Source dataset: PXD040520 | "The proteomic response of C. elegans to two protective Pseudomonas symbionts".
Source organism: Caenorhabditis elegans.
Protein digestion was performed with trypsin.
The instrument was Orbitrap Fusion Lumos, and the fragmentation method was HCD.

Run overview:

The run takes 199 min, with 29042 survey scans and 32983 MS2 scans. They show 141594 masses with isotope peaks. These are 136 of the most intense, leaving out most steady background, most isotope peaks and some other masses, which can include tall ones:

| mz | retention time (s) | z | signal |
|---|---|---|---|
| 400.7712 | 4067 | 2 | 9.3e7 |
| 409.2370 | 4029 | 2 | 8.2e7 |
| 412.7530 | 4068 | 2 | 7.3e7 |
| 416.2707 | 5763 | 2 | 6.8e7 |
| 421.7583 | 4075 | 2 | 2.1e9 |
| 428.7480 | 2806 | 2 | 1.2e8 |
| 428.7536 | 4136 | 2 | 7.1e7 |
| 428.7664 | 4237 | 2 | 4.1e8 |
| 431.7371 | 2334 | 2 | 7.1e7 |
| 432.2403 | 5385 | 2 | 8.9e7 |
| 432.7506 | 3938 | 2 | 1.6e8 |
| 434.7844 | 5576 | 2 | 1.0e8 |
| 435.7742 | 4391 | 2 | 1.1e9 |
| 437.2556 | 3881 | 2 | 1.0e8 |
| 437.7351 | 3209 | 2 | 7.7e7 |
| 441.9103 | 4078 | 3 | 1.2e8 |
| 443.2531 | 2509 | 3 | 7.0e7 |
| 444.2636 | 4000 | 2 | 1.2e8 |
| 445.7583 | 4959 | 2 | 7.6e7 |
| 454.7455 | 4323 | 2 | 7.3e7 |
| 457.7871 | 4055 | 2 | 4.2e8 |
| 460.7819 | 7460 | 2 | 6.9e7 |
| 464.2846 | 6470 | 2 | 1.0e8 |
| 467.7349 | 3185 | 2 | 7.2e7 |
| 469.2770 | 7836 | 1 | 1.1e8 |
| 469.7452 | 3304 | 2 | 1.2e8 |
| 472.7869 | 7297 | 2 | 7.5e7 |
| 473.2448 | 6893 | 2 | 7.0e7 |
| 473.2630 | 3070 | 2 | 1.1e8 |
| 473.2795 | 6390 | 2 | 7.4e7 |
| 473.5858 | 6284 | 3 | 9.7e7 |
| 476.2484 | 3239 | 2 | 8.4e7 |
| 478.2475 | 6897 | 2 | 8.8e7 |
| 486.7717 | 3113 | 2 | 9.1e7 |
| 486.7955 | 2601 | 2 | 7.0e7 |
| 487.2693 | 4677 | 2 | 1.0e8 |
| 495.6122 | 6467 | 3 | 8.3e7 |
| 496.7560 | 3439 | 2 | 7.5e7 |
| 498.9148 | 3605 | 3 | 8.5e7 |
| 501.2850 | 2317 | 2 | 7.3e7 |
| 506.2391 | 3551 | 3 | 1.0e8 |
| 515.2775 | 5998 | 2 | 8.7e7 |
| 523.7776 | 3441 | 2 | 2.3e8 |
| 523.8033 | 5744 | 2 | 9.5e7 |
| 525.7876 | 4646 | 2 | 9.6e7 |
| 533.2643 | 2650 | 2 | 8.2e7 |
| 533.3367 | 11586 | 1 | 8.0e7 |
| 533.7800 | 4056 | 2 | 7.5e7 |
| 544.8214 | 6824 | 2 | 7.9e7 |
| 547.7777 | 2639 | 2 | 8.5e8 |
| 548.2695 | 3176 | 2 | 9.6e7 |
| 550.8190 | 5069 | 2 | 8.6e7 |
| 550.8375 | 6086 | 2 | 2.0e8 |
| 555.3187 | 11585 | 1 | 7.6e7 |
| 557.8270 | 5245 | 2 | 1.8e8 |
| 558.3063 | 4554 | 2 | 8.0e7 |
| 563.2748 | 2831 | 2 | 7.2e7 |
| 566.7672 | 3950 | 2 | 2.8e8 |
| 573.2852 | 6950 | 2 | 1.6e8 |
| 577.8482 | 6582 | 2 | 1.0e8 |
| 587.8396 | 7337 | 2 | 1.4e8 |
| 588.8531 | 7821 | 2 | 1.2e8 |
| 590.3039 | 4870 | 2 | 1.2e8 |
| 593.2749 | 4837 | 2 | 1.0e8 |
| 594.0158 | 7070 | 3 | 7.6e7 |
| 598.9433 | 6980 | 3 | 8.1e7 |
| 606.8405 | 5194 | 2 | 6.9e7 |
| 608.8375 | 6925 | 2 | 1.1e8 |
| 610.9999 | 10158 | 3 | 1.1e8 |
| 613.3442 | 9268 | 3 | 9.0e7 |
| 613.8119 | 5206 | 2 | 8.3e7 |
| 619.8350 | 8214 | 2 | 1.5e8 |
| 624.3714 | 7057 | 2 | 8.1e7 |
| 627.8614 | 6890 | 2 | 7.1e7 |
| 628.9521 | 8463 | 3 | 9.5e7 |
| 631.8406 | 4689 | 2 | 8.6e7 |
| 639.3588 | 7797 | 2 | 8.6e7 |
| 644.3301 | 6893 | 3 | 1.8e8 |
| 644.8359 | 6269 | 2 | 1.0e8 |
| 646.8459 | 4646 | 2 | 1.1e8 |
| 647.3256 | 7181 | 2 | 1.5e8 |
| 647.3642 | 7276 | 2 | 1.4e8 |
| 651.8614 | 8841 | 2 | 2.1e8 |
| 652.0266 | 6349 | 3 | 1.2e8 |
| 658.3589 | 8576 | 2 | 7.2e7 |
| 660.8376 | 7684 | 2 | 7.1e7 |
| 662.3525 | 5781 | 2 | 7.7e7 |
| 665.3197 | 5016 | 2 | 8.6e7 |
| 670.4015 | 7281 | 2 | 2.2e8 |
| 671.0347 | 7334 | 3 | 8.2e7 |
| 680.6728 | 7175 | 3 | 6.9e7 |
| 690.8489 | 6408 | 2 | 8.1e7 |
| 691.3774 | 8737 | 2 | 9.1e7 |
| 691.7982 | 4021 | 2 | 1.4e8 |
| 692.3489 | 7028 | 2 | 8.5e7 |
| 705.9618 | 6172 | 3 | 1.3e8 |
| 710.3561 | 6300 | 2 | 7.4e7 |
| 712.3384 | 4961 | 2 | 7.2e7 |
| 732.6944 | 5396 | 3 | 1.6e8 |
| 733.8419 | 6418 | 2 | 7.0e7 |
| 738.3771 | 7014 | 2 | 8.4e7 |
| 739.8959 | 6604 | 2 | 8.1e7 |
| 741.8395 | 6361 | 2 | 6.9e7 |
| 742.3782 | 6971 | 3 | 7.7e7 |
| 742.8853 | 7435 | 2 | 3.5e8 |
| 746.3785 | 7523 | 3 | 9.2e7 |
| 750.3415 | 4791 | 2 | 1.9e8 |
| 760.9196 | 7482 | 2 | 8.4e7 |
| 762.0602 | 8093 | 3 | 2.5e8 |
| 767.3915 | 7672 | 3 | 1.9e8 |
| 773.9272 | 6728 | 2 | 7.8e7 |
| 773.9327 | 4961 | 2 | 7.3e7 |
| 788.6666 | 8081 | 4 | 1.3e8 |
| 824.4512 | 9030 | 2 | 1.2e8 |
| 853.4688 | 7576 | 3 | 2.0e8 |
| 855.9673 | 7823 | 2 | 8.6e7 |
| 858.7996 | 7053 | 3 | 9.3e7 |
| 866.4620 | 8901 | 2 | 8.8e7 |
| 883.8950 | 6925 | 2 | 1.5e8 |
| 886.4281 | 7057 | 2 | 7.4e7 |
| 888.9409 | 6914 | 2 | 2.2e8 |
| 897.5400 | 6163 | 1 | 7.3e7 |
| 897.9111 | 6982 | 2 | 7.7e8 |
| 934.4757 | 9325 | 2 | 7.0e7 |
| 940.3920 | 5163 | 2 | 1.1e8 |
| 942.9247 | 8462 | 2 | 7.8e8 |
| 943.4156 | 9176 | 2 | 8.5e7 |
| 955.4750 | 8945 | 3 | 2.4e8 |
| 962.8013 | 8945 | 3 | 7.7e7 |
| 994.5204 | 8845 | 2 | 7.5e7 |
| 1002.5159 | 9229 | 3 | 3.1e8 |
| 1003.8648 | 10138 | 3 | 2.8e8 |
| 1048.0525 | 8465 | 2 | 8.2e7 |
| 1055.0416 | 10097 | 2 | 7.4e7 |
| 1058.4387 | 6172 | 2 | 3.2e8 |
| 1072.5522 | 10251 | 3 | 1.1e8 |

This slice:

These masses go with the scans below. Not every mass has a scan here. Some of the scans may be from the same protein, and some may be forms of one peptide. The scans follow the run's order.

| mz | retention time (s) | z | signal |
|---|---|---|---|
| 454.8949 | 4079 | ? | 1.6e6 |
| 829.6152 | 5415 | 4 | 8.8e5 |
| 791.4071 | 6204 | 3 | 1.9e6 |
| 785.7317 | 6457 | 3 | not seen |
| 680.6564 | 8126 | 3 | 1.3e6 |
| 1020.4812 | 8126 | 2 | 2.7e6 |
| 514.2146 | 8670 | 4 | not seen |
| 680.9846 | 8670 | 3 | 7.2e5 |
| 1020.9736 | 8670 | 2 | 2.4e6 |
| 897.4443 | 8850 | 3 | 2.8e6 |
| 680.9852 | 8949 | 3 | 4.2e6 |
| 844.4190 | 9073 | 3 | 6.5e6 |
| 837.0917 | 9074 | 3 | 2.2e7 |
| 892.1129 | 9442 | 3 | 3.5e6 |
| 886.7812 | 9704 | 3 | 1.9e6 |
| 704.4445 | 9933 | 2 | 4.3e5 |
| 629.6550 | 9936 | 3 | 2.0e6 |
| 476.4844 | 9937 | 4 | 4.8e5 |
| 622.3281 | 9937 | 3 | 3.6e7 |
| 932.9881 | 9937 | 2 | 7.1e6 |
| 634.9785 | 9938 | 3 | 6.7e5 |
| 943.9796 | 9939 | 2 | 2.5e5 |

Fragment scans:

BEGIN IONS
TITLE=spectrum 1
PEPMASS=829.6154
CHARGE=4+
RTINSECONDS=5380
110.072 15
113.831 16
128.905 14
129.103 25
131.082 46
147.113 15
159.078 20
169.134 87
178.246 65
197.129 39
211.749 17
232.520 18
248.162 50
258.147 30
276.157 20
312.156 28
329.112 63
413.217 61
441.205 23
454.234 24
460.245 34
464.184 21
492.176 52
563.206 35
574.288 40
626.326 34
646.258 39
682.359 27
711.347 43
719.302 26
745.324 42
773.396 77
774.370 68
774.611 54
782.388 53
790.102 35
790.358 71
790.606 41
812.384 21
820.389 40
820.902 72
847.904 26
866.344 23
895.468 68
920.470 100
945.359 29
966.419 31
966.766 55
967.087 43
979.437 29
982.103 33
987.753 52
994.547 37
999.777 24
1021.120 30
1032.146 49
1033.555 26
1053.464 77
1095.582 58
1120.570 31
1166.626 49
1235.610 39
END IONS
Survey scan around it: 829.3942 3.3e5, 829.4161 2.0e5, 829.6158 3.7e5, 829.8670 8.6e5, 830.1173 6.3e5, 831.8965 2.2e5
Hits: {"SAPVDEM[+15.9949]NQDQKDM[+15.9949]ESDKDSLFFNVHEK": "strong"}
From: Vitellogenin-5 (vit-5, P06125)
Marked peaks: immonium H at 110.072; y1-H2O at 129.103; a2 at 131.082; y1 at 147.113; b2 at 159.078; y2-H2O at 258.147; y2 at 276.157; int PVD at 312.156; y3 at 413.217; y5 at 626.326; y11++ at 682.359; y6 at 773.396; y13-H2O++ at 774.370; y26++++ at 790.102; y26++++ 13C at 790.358; y26++++ 13C2 at 790.606; y14++ at 847.904; y7 at 920.470; y24+++ at 987.753; y8 at 1033.555; y9 at 1120.570; y10 at 1235.610

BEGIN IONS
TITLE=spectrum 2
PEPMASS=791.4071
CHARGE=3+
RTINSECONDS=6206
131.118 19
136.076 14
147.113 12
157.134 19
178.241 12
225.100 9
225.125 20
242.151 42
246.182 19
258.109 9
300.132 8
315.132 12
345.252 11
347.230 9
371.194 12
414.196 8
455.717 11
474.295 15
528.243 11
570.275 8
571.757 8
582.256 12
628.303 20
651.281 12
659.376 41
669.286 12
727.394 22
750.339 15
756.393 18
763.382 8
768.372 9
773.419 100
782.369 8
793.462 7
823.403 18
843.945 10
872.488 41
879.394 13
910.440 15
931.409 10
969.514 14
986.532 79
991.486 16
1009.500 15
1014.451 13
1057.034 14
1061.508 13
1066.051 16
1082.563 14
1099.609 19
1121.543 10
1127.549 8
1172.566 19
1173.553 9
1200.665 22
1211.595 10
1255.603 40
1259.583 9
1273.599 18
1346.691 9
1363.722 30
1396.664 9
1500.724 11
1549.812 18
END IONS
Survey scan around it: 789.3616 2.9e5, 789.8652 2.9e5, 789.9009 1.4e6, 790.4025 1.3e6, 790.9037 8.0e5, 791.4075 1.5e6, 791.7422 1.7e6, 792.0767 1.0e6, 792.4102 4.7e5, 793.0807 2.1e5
Hits: {"LQESEVHSVYTLNVNGQEVVK": "very strong"}
From: Vitellogenin-5 (vit-5, P06125)
Marked peaks: immonium Y at 136.076; y1 at 147.113; int HS at 225.100; b2-NH3 at 225.125; b2 at 242.151; y2 at 246.182; int QE at 258.109; int NGQ at 300.132; int GQE at 315.132; y3 at 345.252; b3 at 371.194; b8++ at 455.717; y4 at 474.295; b11-H2O++ at 628.303; y6 at 659.376; y7-NH3 at 756.393; y7 at 773.419; b7 at 823.403; y15++ at 843.945; y8 at 872.488; y9 at 986.532; b9-H2O at 991.486; b9 at 1009.500; y19-H2O++ at 1057.034; y19++ at 1066.051; y10 at 1099.609; b10 at 1172.566; y11 at 1200.665; b11-H2O at 1255.603; y12-NH3 at 1346.691; y12 at 1363.722

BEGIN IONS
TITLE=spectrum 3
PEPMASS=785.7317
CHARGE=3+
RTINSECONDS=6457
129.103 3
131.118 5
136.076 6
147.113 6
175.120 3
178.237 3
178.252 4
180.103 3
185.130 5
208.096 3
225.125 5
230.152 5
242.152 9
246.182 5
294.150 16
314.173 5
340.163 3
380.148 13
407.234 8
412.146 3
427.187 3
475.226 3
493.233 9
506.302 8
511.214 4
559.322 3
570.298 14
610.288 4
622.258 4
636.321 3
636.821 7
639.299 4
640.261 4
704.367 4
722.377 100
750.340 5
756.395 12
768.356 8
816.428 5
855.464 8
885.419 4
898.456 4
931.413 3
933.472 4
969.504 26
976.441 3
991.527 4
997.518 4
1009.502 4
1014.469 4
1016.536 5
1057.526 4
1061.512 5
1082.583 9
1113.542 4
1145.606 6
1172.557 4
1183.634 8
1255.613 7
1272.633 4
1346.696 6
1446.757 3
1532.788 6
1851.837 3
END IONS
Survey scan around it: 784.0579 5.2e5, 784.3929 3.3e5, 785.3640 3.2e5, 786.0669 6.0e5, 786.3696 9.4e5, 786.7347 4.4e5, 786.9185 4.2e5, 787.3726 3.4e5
Compared with scan 2, the neutral mass is about 17.03 Da lighter. The peaks in common include scan 2's b2, b9, b10, y1 and y2. Shifted by that mass: that scan's y7 to 756.395, y8 to 855.464, y9 to 969.504, y10 to 1082.583, y11 to 1183.634.
Hits: {"LQESEVHSVYTLNVN[-17.0265]GQEVVK": "weak", "LQESEVHSVYTLNVNGQ[-17.0265]EVVK": "very weak"}
The peaks do not settle the modification site.
From: Vitellogenin-5 (vit-5, P06125), if the peptide is right
Marked peaks, assuming the first: y1-H2O at 129.103; immonium Y at 136.076; y1 at 147.113; b2-NH3 at 225.125; b2 at 242.152; y2 at 246.182; int N[-17.0265]GQE at 412.146; y7 at 756.395; y8 at 855.464; y9 at 969.504; b9 at 1009.502; y19++ at 1057.526; y10 at 1082.583; b10 at 1172.557; y11 at 1183.634; b11-H2O at 1255.613; y12 at 1346.696; y14 at 1532.788

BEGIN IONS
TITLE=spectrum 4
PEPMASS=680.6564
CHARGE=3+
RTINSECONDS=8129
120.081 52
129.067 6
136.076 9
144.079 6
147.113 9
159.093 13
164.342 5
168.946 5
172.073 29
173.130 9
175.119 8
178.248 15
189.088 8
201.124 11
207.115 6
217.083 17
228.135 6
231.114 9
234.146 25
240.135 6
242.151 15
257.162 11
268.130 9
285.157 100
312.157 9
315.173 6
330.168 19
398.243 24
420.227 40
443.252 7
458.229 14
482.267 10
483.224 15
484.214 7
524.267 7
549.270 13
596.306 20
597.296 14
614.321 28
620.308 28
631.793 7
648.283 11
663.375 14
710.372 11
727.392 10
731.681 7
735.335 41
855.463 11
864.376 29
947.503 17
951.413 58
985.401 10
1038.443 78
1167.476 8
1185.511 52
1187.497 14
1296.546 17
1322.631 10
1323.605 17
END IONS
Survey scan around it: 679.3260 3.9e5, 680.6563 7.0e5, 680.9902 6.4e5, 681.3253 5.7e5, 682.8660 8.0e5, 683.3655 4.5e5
Hits: {"NGLISEIQFSSEDAEWSK": "very strong"}
From: Vitellogenin-5 (vit-5, P06125)
Marked peaks: immonium F at 120.081; a2 at 144.079; y1 at 147.113; immonium W at 159.093; b2 at 172.073; int IS-CO at 173.130; int SE-CO at 189.088; int IS at 201.124; int SE at 217.083; y2 at 234.146; int IQ at 242.151; a3 at 257.162; b3-NH3 at 268.130; b3 at 285.157; int ISE-H2O at 312.157; int ISE at 330.168; b4 at 398.243; y3 at 420.227; int LISE at 443.252; int SEIQ at 458.229; y4 at 549.270; b6-H2O at 596.306; b6-NH3 at 597.296; b6 at 614.321; y5 at 620.308; y11-H2O++ at 648.283; b7-NH3 at 710.372; y6 at 735.335; b8 at 855.463; y7 at 864.376; y8 at 951.413; y9 at 1038.443; y10 at 1185.511; y11-NH3 at 1296.546

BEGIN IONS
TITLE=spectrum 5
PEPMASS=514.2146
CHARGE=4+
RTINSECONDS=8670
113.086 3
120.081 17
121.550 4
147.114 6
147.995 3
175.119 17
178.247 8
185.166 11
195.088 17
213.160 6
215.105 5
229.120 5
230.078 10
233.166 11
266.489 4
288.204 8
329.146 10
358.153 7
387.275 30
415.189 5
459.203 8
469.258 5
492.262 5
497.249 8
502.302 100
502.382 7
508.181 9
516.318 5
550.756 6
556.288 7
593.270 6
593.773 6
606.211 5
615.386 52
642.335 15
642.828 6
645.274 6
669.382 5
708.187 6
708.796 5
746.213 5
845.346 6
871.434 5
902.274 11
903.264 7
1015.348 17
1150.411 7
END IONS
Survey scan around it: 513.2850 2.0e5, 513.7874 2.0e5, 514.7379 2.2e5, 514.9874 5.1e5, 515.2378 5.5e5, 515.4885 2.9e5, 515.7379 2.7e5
Hits: unidentified

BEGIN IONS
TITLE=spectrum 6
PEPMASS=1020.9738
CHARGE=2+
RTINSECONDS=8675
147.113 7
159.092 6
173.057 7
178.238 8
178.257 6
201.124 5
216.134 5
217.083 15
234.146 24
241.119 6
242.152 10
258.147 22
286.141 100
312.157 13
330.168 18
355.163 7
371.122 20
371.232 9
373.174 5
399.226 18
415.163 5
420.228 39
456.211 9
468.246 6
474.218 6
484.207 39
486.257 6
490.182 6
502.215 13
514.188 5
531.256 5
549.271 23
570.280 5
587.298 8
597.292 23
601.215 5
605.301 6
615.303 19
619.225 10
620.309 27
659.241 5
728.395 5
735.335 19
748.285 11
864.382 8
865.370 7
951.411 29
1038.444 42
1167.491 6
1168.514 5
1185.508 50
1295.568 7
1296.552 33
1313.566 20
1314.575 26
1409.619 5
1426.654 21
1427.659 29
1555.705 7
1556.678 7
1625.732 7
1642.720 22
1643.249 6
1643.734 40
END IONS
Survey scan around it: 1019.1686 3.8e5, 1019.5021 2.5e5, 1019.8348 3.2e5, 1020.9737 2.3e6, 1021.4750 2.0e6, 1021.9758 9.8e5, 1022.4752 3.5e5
Against scan 4, this peptide measures about 0.99 Da heavier. Shared peaks include that scan's y3, y4, y5, y6, y7, y8, y9 and y10. Shifted by that mass: scan 4's b2 to 173.057, b3 to 286.141, b4 to 399.226, b6 to 615.303.
Hits: {"N[+0.9840]GLISEIQFSSEDAEWSK": "very strong"}
From: Vitellogenin-5 (vit-5, P06125)
Marked peaks: y1 at 147.113; immonium W at 159.092; b2 at 173.057; int IS at 201.124; y2-H2O at 216.134; int SE at 217.083; y2 at 234.146; int IQ at 242.152; a3 at 258.147; b3 at 286.141; int ISE-H2O at 312.157; int ISE at 330.168; a4 at 371.232; b4 at 399.226; y3 at 420.228; b5-H2O at 468.246; b5 at 486.257; y4-H2O at 531.256; y4 at 549.271; b6-H2O at 597.292; b6 at 615.303; y5 at 620.309; b7 at 728.395; y6 at 735.335; y7 at 864.382; y8 at 951.411; y9 at 1038.444; y10-H2O at 1167.491; y10 at 1185.508; y11-H2O at 1295.568; y11-NH3 at 1296.552; y11 at 1313.566; y11 13C at 1314.575; y12-NH3 at 1409.619; y12 at 1426.654; y12 13C at 1427.659; y13 at 1555.705; y14 at 1642.720; y14 13C at 1643.734

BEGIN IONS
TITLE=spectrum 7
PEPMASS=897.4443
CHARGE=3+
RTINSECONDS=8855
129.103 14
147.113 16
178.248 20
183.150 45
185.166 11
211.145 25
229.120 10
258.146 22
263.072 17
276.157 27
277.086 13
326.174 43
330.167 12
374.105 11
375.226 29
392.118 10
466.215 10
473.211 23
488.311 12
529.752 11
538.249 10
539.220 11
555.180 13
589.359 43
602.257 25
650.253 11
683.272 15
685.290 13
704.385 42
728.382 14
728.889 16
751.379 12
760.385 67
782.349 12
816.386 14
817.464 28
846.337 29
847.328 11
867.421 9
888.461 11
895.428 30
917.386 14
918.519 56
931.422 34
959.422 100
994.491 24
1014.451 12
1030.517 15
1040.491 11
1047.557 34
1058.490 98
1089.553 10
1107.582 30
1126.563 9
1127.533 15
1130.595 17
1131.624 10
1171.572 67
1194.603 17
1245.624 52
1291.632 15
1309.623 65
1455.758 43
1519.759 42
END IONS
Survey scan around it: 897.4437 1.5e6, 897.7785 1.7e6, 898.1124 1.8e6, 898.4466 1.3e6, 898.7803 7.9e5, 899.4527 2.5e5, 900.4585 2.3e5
Hits: {"YKEM[+15.9949]DYIVLPIDM[+15.9949]ETIDTLVEK": "very strong"}
From: Vitellogenin-5 (vit-5, P06125)
Marked peaks: y1-H2O at 129.103; y1 at 147.113; int LP-CO at 183.150; int LP at 211.145; int ID at 229.120; y2-H2O at 258.146; int M[+15.9949]D at 263.072; y2 at 276.157; int EM[+15.9949] at 277.086; int PID at 326.174; int TID at 330.167; y3 at 375.226; int PIDM[+15.9949] at 473.211; y4 at 488.311; b8++ at 529.752; int M[+15.9949]DYI at 539.220; int EM[+15.9949]DY at 555.180; y5 at 589.359; b5 at 683.272; y6 at 704.385; y13-CH4SO++ at 728.382; y13-CH4SO++ 13C at 728.889; y13-H2O++ at 751.379; y13++ at 760.385; y7 at 817.464; b6 at 846.337; b7-CH4SO at 895.428; y8 at 918.519; a7 at 931.422; b7 at 959.422; b8-CH4SO at 994.491; b8-H2O at 1040.491; y9 at 1047.557; b8 at 1058.490; b9-CH4SO at 1107.582; y19-H2O++ at 1126.563; y10-CH4SO at 1130.595; b9 at 1171.572; y10 at 1194.603; y11-CH4SO at 1245.624; y11 at 1309.623; y13-CH4SO at 1455.758; y13 at 1519.759

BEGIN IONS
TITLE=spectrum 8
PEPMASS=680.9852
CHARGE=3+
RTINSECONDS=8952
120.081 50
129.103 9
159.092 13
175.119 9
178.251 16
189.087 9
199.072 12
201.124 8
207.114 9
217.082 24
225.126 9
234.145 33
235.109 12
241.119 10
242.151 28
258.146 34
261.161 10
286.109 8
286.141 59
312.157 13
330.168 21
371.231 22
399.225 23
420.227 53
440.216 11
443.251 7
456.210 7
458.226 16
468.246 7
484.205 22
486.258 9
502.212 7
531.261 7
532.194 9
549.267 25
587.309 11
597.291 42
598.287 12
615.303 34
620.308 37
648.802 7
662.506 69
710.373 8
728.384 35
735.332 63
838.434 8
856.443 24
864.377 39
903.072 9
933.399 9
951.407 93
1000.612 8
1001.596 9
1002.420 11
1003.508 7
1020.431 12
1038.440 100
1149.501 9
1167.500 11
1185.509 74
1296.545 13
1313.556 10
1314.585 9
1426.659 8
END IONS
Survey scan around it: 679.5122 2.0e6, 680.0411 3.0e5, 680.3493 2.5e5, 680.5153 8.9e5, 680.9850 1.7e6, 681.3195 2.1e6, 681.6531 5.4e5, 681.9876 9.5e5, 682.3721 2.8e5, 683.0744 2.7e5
The same neutral mass as scan 6, at another charge, but 5 min later. Recurring here: that scan's y5, y6, y7, y8, y9, y10, y11 and y12.
Hits: {"N[+0.9840]GLISEIQFSSEDAEWSK": "very strong"}
From: Vitellogenin-5 (vit-5, P06125)
Marked peaks: immonium F at 120.081; y1-H2O at 129.103; immonium W at 159.092; int SE-CO at 189.087; int SE-H2O at 199.072; int IS at 201.124; int FS-CO at 207.114; int SE at 217.082; y2 at 234.145; int FS at 235.109; int IQ at 242.151; a3 at 258.146; b3 at 286.141; int ISE-H2O at 312.157; int ISE at 330.168; a4 at 371.231; b4 at 399.225; y3 at 420.227; int LISE at 443.251; int SEIQ at 458.226; b5-H2O at 468.246; b5 at 486.258; y4-H2O at 531.261; y4 at 549.267; a6 at 587.309; b6-H2O at 597.291; b6 at 615.303; y5 at 620.308; b7-H2O at 710.373; b7 at 728.384; y6 at 735.332; b8-H2O at 838.434; b8 at 856.443; y7 at 864.377; y8-H2O at 933.399; y8 at 951.407; b9 at 1003.508; y9-H2O at 1020.431; y9 at 1038.440; y10-H2O at 1167.500; y10 at 1185.509; y11-NH3 at 1296.545; y11 at 1313.556; y12 at 1426.659

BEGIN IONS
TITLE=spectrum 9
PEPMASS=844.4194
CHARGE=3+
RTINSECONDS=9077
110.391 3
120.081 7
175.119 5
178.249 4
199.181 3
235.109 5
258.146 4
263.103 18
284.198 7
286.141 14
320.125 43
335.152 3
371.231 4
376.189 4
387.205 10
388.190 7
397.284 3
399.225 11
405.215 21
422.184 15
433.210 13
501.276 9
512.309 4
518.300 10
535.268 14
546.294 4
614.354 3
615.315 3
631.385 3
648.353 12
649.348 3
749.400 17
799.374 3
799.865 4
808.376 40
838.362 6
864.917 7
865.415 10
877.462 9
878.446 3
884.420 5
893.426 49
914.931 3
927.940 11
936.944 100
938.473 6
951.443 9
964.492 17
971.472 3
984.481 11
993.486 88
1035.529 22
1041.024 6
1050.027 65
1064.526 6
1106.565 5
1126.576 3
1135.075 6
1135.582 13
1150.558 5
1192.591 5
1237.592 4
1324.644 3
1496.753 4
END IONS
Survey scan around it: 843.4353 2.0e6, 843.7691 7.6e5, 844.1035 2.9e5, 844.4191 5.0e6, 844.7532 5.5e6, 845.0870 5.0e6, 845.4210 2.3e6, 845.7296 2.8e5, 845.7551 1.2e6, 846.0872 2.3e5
Hits: unidentified

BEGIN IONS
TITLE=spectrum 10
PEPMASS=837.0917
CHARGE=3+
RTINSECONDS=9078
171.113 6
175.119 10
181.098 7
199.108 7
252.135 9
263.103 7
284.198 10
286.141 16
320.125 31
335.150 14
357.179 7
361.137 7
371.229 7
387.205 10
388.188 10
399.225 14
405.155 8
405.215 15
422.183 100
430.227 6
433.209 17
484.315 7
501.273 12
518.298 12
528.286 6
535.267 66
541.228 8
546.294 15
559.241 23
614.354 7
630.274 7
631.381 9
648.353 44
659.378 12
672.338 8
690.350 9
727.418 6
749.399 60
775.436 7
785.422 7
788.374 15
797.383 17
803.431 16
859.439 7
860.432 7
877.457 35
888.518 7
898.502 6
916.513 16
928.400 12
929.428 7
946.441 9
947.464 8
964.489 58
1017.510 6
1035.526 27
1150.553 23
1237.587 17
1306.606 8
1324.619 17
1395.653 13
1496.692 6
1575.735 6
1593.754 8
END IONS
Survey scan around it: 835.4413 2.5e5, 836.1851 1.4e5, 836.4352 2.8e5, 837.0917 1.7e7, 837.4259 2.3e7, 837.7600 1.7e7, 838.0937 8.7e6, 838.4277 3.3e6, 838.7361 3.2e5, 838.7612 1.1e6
Hits: {"FDGLLLSGLPTASSDASQTLISC[+57.0215]R": "very strong"}
From: Vitellogenin-5 (vit-5, P06125)
Marked peaks: int GL at 171.113; y1 at 175.119; int PT-H2O at 181.098; int PT at 199.108; b2 at 263.103; int GLL at 284.198; int DGL at 286.141; b3 at 320.125; y2 at 335.150; int PTAS at 357.179; int ASSD at 361.137; int LLSG at 371.229; int DGLL at 399.225; y3-NH3 at 405.155; a4 at 405.215; y3 at 422.183; y7-H2O++ at 430.227; b4 at 433.209; a5 at 518.298; b5-H2O at 528.286; y4 at 535.267; b5 at 546.294; int PTASSD at 559.241; a6 at 631.381; y5 at 648.353; b6 at 659.378; y6 at 749.399; a8 at 775.436; b8-H2O at 785.422; y15-H2O++ at 788.374; y15++ at 797.383; b8 at 803.431; y7-H2O at 859.439; y7-NH3 at 860.432; y7 at 877.457; a9 at 888.518; b9-H2O at 898.502; b9 at 916.513; y8-NH3 at 947.464; y8 at 964.489; y9-H2O at 1017.510; y9 at 1035.526; y10 at 1150.553; y11 at 1237.587; y12-H2O at 1306.606; y12 at 1324.619; y13 at 1395.653; y14 at 1496.692; y15-H2O at 1575.735; y15 at 1593.754

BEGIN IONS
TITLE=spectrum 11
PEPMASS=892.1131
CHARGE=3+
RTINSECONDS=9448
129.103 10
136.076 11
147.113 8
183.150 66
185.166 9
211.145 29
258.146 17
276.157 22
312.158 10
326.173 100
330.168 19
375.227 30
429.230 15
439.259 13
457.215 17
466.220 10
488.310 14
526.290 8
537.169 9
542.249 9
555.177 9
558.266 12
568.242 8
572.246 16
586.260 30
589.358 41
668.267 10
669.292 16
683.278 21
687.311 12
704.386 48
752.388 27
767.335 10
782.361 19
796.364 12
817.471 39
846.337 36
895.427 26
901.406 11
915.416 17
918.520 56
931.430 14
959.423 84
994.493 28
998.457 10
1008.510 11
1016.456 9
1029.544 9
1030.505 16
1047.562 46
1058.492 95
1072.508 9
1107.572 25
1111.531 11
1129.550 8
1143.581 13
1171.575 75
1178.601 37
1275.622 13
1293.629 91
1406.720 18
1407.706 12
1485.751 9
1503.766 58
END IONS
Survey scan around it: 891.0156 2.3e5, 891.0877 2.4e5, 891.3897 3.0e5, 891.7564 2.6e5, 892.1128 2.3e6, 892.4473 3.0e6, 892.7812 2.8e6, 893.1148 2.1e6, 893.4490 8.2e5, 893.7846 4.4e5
Compared with scan 7, the neutral mass is about 15.99 Da lighter. The peaks in common include that scan's y2, y3, y4, y5, y6, y7, y8 and y9. Moved by the same mass, divided by the ion's charge: scan 7's y10 to 1178.601, y11 to 1293.629, y13 to 1503.766, y13++ to 752.388.
Hits: {"YKEM[+15.9949]DYIVLPIDMETIDTLVEK": "very strong"}
From: Vitellogenin-5 (vit-5, P06125)
Marked peaks: y1-H2O at 129.103; immonium Y at 136.076; y1 at 147.113; int LP-CO at 183.150; int LP at 211.145; y2-H2O at 258.146; y2 at 276.157; int TID-H2O at 312.158; int PID at 326.173; int TID at 330.168; y3 at 375.227; int LPID at 439.259; int PIDM at 457.215; y4 at 488.310; int EM[+15.9949]DY at 555.177; b4 at 568.242; int PIDME at 586.260; y5 at 589.358; b5 at 683.278; y6 at 704.386; y13++ at 752.388; y7 at 817.471; b6 at 846.337; b7-CH4SO at 895.427; y8 at 918.520; a7 at 931.430; b7 at 959.423; b8-CH4SO at 994.493; y9-H2O at 1029.544; y9 at 1047.562; b8 at 1058.492; b9-CH4SO at 1107.572; a9 at 1143.581; b9 at 1171.575; y10 at 1178.601; y11-H2O at 1275.622; y11 at 1293.629; y12 at 1406.720; y13-H2O at 1485.751; y13 at 1503.766

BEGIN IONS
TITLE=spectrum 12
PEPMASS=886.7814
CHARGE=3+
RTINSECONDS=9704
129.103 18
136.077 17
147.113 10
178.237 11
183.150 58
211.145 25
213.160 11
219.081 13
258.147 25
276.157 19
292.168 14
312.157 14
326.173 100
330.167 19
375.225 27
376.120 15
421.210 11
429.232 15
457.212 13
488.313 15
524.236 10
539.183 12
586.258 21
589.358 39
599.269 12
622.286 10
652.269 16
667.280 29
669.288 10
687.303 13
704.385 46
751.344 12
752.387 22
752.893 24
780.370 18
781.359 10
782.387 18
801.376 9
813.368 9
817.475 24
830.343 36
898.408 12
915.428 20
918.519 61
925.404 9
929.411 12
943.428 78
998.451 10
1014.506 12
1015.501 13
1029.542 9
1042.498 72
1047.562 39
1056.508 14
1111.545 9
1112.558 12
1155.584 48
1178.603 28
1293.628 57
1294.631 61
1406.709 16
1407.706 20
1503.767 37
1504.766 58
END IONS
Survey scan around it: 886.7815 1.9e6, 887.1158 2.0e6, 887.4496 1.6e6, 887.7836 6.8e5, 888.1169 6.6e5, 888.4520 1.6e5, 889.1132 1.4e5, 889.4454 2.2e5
Compared with scan 11, the neutral mass is about 16.00 Da lighter. Recurring here: that scan's y7, y8, y9, y10, y11, y12, y13 and y13++. Shifted by that mass: that scan's b5 to 667.280, b6 to 830.343, b7 to 943.428, b8 to 1042.498, b9 to 1155.584.
Hits: {"YKEMDYIVLPIDMETIDTLVEK": "very strong"}
From: Vitellogenin-5 (vit-5, P06125)
Marked peaks: y1-H2O at 129.103; immonium Y at 136.077; y1 at 147.113; int LP-CO at 183.150; int LP at 211.145; int IV at 213.160; y2-H2O at 258.147; y2 at 276.157; b2 at 292.168; int TID-H2O at 312.157; int PID at 326.173; int TID at 330.167; y3 at 375.225; int EMD at 376.120; b3 at 421.210; int PIDM at 457.212; y4 at 488.313; int EMDY at 539.183; int PIDME at 586.258; y5 at 589.358; b5 at 667.280; int PIDMET at 687.303; y6 at 704.385; y13++ at 752.387; y13++ 13C at 752.893; y7 at 817.475; b6 at 830.343; a7 at 915.428; y8 at 918.519; b7 at 943.428; a8 at 1014.506; a8 13C at 1015.501; y9-H2O at 1029.542; b8 at 1042.498; y9 at 1047.562; b9 at 1155.584; y10 at 1178.603; y11 at 1293.628; y11 13C at 1294.631; y12 at 1406.709; y12 13C at 1407.706; y13 at 1503.767; y13 13C at 1504.766

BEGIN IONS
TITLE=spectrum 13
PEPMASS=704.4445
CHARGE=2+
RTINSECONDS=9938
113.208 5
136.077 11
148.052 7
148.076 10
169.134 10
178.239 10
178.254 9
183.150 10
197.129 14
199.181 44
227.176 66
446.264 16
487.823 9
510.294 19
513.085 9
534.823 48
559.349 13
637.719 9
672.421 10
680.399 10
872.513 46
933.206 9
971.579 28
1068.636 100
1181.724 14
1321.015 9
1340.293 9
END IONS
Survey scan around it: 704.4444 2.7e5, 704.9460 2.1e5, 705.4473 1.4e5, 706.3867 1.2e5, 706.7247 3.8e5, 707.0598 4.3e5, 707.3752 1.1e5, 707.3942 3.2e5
Hits: {"LILPVAELLGIEK": "very strong"}
From: Phosphoserine phosphatase (CELE_Y62E10A.13, A0A061ACK7)
Marked peaks: int PV-CO at 169.134; int PV at 197.129; a2 at 199.181; b2 at 227.176; y4 at 446.264; int PVAEL at 510.294; y10++ at 534.823; y5 at 559.349; y8 at 872.513; y9 at 971.579; y10 at 1068.636; y11 at 1181.724

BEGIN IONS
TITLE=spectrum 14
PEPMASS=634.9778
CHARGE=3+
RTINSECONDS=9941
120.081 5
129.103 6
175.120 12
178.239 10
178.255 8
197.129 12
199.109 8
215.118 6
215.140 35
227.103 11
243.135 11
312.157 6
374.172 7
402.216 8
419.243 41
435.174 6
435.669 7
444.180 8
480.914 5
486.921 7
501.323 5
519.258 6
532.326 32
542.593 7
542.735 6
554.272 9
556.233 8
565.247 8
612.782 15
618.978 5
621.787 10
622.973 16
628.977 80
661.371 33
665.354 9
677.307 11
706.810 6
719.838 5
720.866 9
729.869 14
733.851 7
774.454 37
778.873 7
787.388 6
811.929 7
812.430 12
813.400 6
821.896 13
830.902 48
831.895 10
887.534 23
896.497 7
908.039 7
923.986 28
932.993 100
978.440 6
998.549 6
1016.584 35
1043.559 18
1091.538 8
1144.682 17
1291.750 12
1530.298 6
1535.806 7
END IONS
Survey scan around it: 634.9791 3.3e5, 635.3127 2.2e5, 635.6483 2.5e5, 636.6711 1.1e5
Hits: {"ELSDEFKELLELPFR + a calcium ion in place of two protons (+37.947 Da) (site open)": "strong"}
From: Vitellogenin-5 (vit-5, P06125)
Marked peaks: immonium F at 120.081; y1 at 175.120; a2 at 215.140; b2 at 243.135; b3-H2O at 312.157; y3-NH3 at 402.216; y3 at 419.243; b7-H2O++ at 435.174; b7-NH3++ at 435.669; b7++ at 444.180; y4 at 532.326; y13+++ at 554.272; b9-H2O++ at 556.233; b9++ at 565.247; b10-H2O++ at 612.782; b10++ at 621.787; parent-H2O+++ at 628.977; y5 at 661.371; b11-H2O++ at 677.307; y11-H2O++ at 720.866; y11++ at 729.869; b12-H2O++ at 733.851; y6 at 774.454; y12-NH3++ at 778.873; y12++ at 787.388; y13-H2O++ at 821.896; y13++ at 830.902; y7 at 887.534; y8 at 1016.584; y9 at 1144.682; y10 at 1291.750

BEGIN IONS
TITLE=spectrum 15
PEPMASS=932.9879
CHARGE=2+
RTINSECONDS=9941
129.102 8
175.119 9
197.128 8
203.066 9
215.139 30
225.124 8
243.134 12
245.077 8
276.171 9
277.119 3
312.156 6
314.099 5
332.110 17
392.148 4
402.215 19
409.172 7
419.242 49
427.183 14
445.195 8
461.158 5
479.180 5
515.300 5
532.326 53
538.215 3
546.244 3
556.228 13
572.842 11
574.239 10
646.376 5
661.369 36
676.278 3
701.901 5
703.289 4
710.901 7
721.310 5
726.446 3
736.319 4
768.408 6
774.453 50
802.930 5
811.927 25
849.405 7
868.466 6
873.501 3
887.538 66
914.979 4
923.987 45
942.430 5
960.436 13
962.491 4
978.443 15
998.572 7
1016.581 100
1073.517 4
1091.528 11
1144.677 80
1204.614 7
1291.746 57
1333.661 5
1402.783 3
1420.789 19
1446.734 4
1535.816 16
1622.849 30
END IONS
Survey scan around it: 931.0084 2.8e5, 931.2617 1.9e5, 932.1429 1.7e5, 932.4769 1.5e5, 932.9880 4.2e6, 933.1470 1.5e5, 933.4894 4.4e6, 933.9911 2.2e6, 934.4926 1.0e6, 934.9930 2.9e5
Against scan 14, the neutral mass is about 37.95 Da lighter. Recurring here: that scan's y3, y4, y5, y6, y7, y8, y9 and y10. Moved by the same mass, divided by the ion's charge: that scan's y11++ to 710.901, y12++ to 768.408, y13++ to 811.927.
Hits: {"ELSDEFKELLELPFR": "very strong"}
From: Vitellogenin-5 (vit-5, P06125)
Marked peaks: y1 at 175.119; int SD at 203.066; a2 at 215.139; b2-H2O at 225.124; b2 at 243.134; int DE at 245.077; int FK at 276.171; int EF at 277.119; b3-H2O at 312.156; int SDE-H2O at 314.099; int SDE at 332.110; int DEF at 392.148; y3-NH3 at 402.215; y3 at 419.242; b4-H2O at 427.183; b4 at 445.195; int SDEF at 479.180; y4-NH3 at 515.300; y4 at 532.326; a5 at 546.244; b5-H2O at 556.228; y9++ at 572.842; b5 at 574.239; y10++ at 646.376; y5 at 661.369; b6-H2O at 703.289; y11++ at 710.901; b6 at 721.310; y12++ at 768.408; y6 at 774.453; y13-H2O++ at 802.930; y13++ at 811.927; b7 at 849.405; y14++ at 868.466; y7 at 887.538; parent-H2O++ at 923.987; b8-H2O at 960.436; b8 at 978.443; y8-H2O at 998.572; y8 at 1016.581; b9-H2O at 1073.517; b9 at 1091.528; y9 at 1144.677; b10 at 1204.614; y10 at 1291.746; b11 at 1333.661; y11-H2O at 1402.783; y11 at 1420.789; b12 at 1446.734; y12 at 1535.816; y13 at 1622.849

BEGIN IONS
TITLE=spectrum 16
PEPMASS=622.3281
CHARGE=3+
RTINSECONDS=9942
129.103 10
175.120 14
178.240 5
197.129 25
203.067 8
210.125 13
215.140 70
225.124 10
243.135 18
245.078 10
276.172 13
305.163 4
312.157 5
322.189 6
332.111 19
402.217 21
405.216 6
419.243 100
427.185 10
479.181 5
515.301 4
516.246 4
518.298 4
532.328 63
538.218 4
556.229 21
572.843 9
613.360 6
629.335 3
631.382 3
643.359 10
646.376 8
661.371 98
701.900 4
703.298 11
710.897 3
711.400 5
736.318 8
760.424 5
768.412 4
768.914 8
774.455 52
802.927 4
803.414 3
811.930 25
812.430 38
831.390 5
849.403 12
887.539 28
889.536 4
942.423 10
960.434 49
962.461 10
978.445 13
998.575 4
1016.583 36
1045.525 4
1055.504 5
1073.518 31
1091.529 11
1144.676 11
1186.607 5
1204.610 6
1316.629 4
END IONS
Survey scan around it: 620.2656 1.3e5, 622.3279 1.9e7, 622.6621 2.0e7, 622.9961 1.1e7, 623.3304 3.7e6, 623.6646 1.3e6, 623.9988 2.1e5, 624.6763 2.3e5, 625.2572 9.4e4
Same neutral mass as scan 15, at another charge and at about the same time. Recurring here: scan 15's y7, y8, y9, y9++, y10++, y11++, y12++ and y13++.
Hits: {"ELSDEFKELLELPFR": "very strong"}
From: Vitellogenin-5 (vit-5, P06125)
Marked peaks: y1 at 175.120; int SD at 203.067; y3++ at 210.125; a2 at 215.140; b2-H2O at 225.124; b2 at 243.135; int DE at 245.078; int FK at 276.172; y2-NH3 at 305.163; b3-H2O at 312.157; y2 at 322.189; int SDE at 332.111; y3-NH3 at 402.217; int EFK at 405.216; y3 at 419.243; b4-H2O at 427.185; int SDEF at 479.181; y4-NH3 at 515.301; int FKEL at 518.298; y4 at 532.328; b5-H2O at 556.229; y9++ at 572.843; y5-H2O at 643.359; y10++ at 646.376; y5 at 661.371; y11-H2O++ at 701.900; b6-H2O at 703.298; y11++ at 710.897; y11++ 13C at 711.400; y12++ at 768.412; y6 at 774.455; y13-H2O++ at 802.927; y13-NH3++ at 803.414; y13++ at 811.930; y13++ 13C at 812.430; b7-H2O at 831.390; b7 at 849.403; y7 at 887.539; b8-H2O at 960.434; b8 at 978.445; y8-H2O at 998.575; y8 at 1016.583; b9-H2O at 1073.518; b9 at 1091.529; y9 at 1144.676; b10-H2O at 1186.607; b10 at 1204.610; b11-NH3 at 1316.629

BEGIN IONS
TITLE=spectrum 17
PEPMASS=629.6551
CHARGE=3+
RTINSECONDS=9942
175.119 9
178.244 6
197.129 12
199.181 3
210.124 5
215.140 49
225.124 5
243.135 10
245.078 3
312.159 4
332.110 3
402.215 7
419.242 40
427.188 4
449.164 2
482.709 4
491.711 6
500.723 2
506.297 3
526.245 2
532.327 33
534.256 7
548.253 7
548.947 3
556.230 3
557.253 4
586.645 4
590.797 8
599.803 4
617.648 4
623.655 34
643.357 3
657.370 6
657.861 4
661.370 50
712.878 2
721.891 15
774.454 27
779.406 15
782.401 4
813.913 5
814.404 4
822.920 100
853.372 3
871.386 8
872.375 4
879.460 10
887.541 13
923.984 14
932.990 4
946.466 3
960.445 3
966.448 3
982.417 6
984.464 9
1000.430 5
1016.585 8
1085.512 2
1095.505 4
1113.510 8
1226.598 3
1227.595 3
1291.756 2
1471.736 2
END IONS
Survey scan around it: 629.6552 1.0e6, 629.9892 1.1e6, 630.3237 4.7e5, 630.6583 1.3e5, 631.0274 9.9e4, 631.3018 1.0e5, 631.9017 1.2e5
Against scan 16, this peptide measures about 21.98 Da heavier. The peaks in common include scan 16's y1, y3, y3++, y4, y5, y6, y7 and y8. Moved by the same mass, divided by the ion's charge: that scan's b7 to 871.386, b8 to 1000.430, b9 to 1113.510, b10 to 1226.598, y11++ to 721.891.
Hits: {"ELSDEFKELLELPFR + a sodium ion in place of a proton (+21.982 Da) (site open)": "strong"}
From: Vitellogenin-5 (vit-5, P06125)
Marked peaks: y1 at 175.119; y3++ at 210.124; a2 at 215.140; b2-H2O at 225.124; b2 at 243.135; b3-H2O at 312.159; y3-NH3 at 402.215; y3 at 419.242; b4-H2O at 427.188; b8-H2O++ at 491.711; b8++ at 500.723; y4 at 532.327; b9-H2O++ at 548.253; y13+++ at 548.947; b9++ at 557.253; y14+++ at 586.645; parent-H2O+++ at 623.655; y5-H2O at 643.357; y5 at 661.370; y11-H2O++ at 712.878; y11++ at 721.891; y6 at 774.454; y12++ at 779.406; y13-H2O++ at 813.913; y13-NH3++ at 814.404; y13++ at 822.920; b7-H2O at 853.372; b7 at 871.386; y14++ at 879.460; y7 at 887.541; b8-H2O at 982.417; b8 at 1000.430; y8 at 1016.585; a9 at 1085.512; b9-H2O at 1095.505; b9 at 1113.510; b10 at 1226.598; b10 13C at 1227.595; y10 at 1291.756

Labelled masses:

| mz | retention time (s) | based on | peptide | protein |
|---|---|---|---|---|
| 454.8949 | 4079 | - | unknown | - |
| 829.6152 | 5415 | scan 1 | SAPVDEM[+15.9949]NQDQKDM[+15.9949]ESDKDSLFFNVHEK | vit-5 |
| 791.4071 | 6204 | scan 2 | LQESEVHSVYTLNVNGQEVVK | vit-5 |
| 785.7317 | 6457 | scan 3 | LQESEVHSVYTLNVN[-17.0265]GQEVVK (uncertain) | vit-5, if the peptide is right |
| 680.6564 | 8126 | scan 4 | NGLISEIQFSSEDAEWSK | vit-5 |
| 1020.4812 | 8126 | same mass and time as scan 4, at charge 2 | NGLISEIQFSSEDAEWSK | vit-5 |
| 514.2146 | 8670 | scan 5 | unknown | - |
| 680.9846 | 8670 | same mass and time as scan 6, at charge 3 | N[+0.9840]GLISEIQFSSEDAEWSK | vit-5 |
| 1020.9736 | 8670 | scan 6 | N[+0.9840]GLISEIQFSSEDAEWSK | vit-5 |
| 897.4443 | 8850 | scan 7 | YKEM[+15.9949]DYIVLPIDM[+15.9949]ETIDTLVEK | vit-5 |
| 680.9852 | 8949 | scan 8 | N[+0.9840]GLISEIQFSSEDAEWSK | vit-5 |
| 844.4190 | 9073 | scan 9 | unknown | - |
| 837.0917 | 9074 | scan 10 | FDGLLLSGLPTASSDASQTLISC[+57.0215]R | vit-5 |
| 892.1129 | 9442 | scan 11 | YKEM[+15.9949]DYIVLPIDMETIDTLVEK | vit-5 |
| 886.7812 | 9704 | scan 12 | YKEMDYIVLPIDMETIDTLVEK | vit-5 |
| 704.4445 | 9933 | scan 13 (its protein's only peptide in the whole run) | LILPVAELLGIEK | Phosphoserine phosphatase (A0A061ACK7) (rests on one peptide) |
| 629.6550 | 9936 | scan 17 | ELSDEFKELLELPFR with a sodium ion in place of a proton (+21.982 Da); the site is not settled | vit-5 |
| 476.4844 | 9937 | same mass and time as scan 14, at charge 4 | ELSDEFKELLELPFR with a calcium ion in place of two protons (+37.947 Da) (unlocalised) | vit-5 |
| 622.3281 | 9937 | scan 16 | ELSDEFKELLELPFR | vit-5 |
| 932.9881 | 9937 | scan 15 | ELSDEFKELLELPFR | vit-5 |
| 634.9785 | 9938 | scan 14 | ELSDEFKELLELPFR and a calcium ion in place of two protons (+37.947 Da), position not fixed by the fragments | vit-5 |
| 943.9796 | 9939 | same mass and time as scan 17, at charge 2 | ELSDEFKELLELPFR and a sodium ion in place of a proton (+21.982 Da), position not fixed by the fragments | vit-5 |

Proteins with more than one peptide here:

- Scans 1, 2, 4, 6, 7, 8, 10, 11, 12, 14, 15, 16 and 17: 6 peptides of Vitellogenin-5 (vit-5, P06125). These scans cover residues 34-57, 98-112, 117-134, 149-176, 247-267 and 773-794 of its 1603 residues. Scan 3 may belong here too.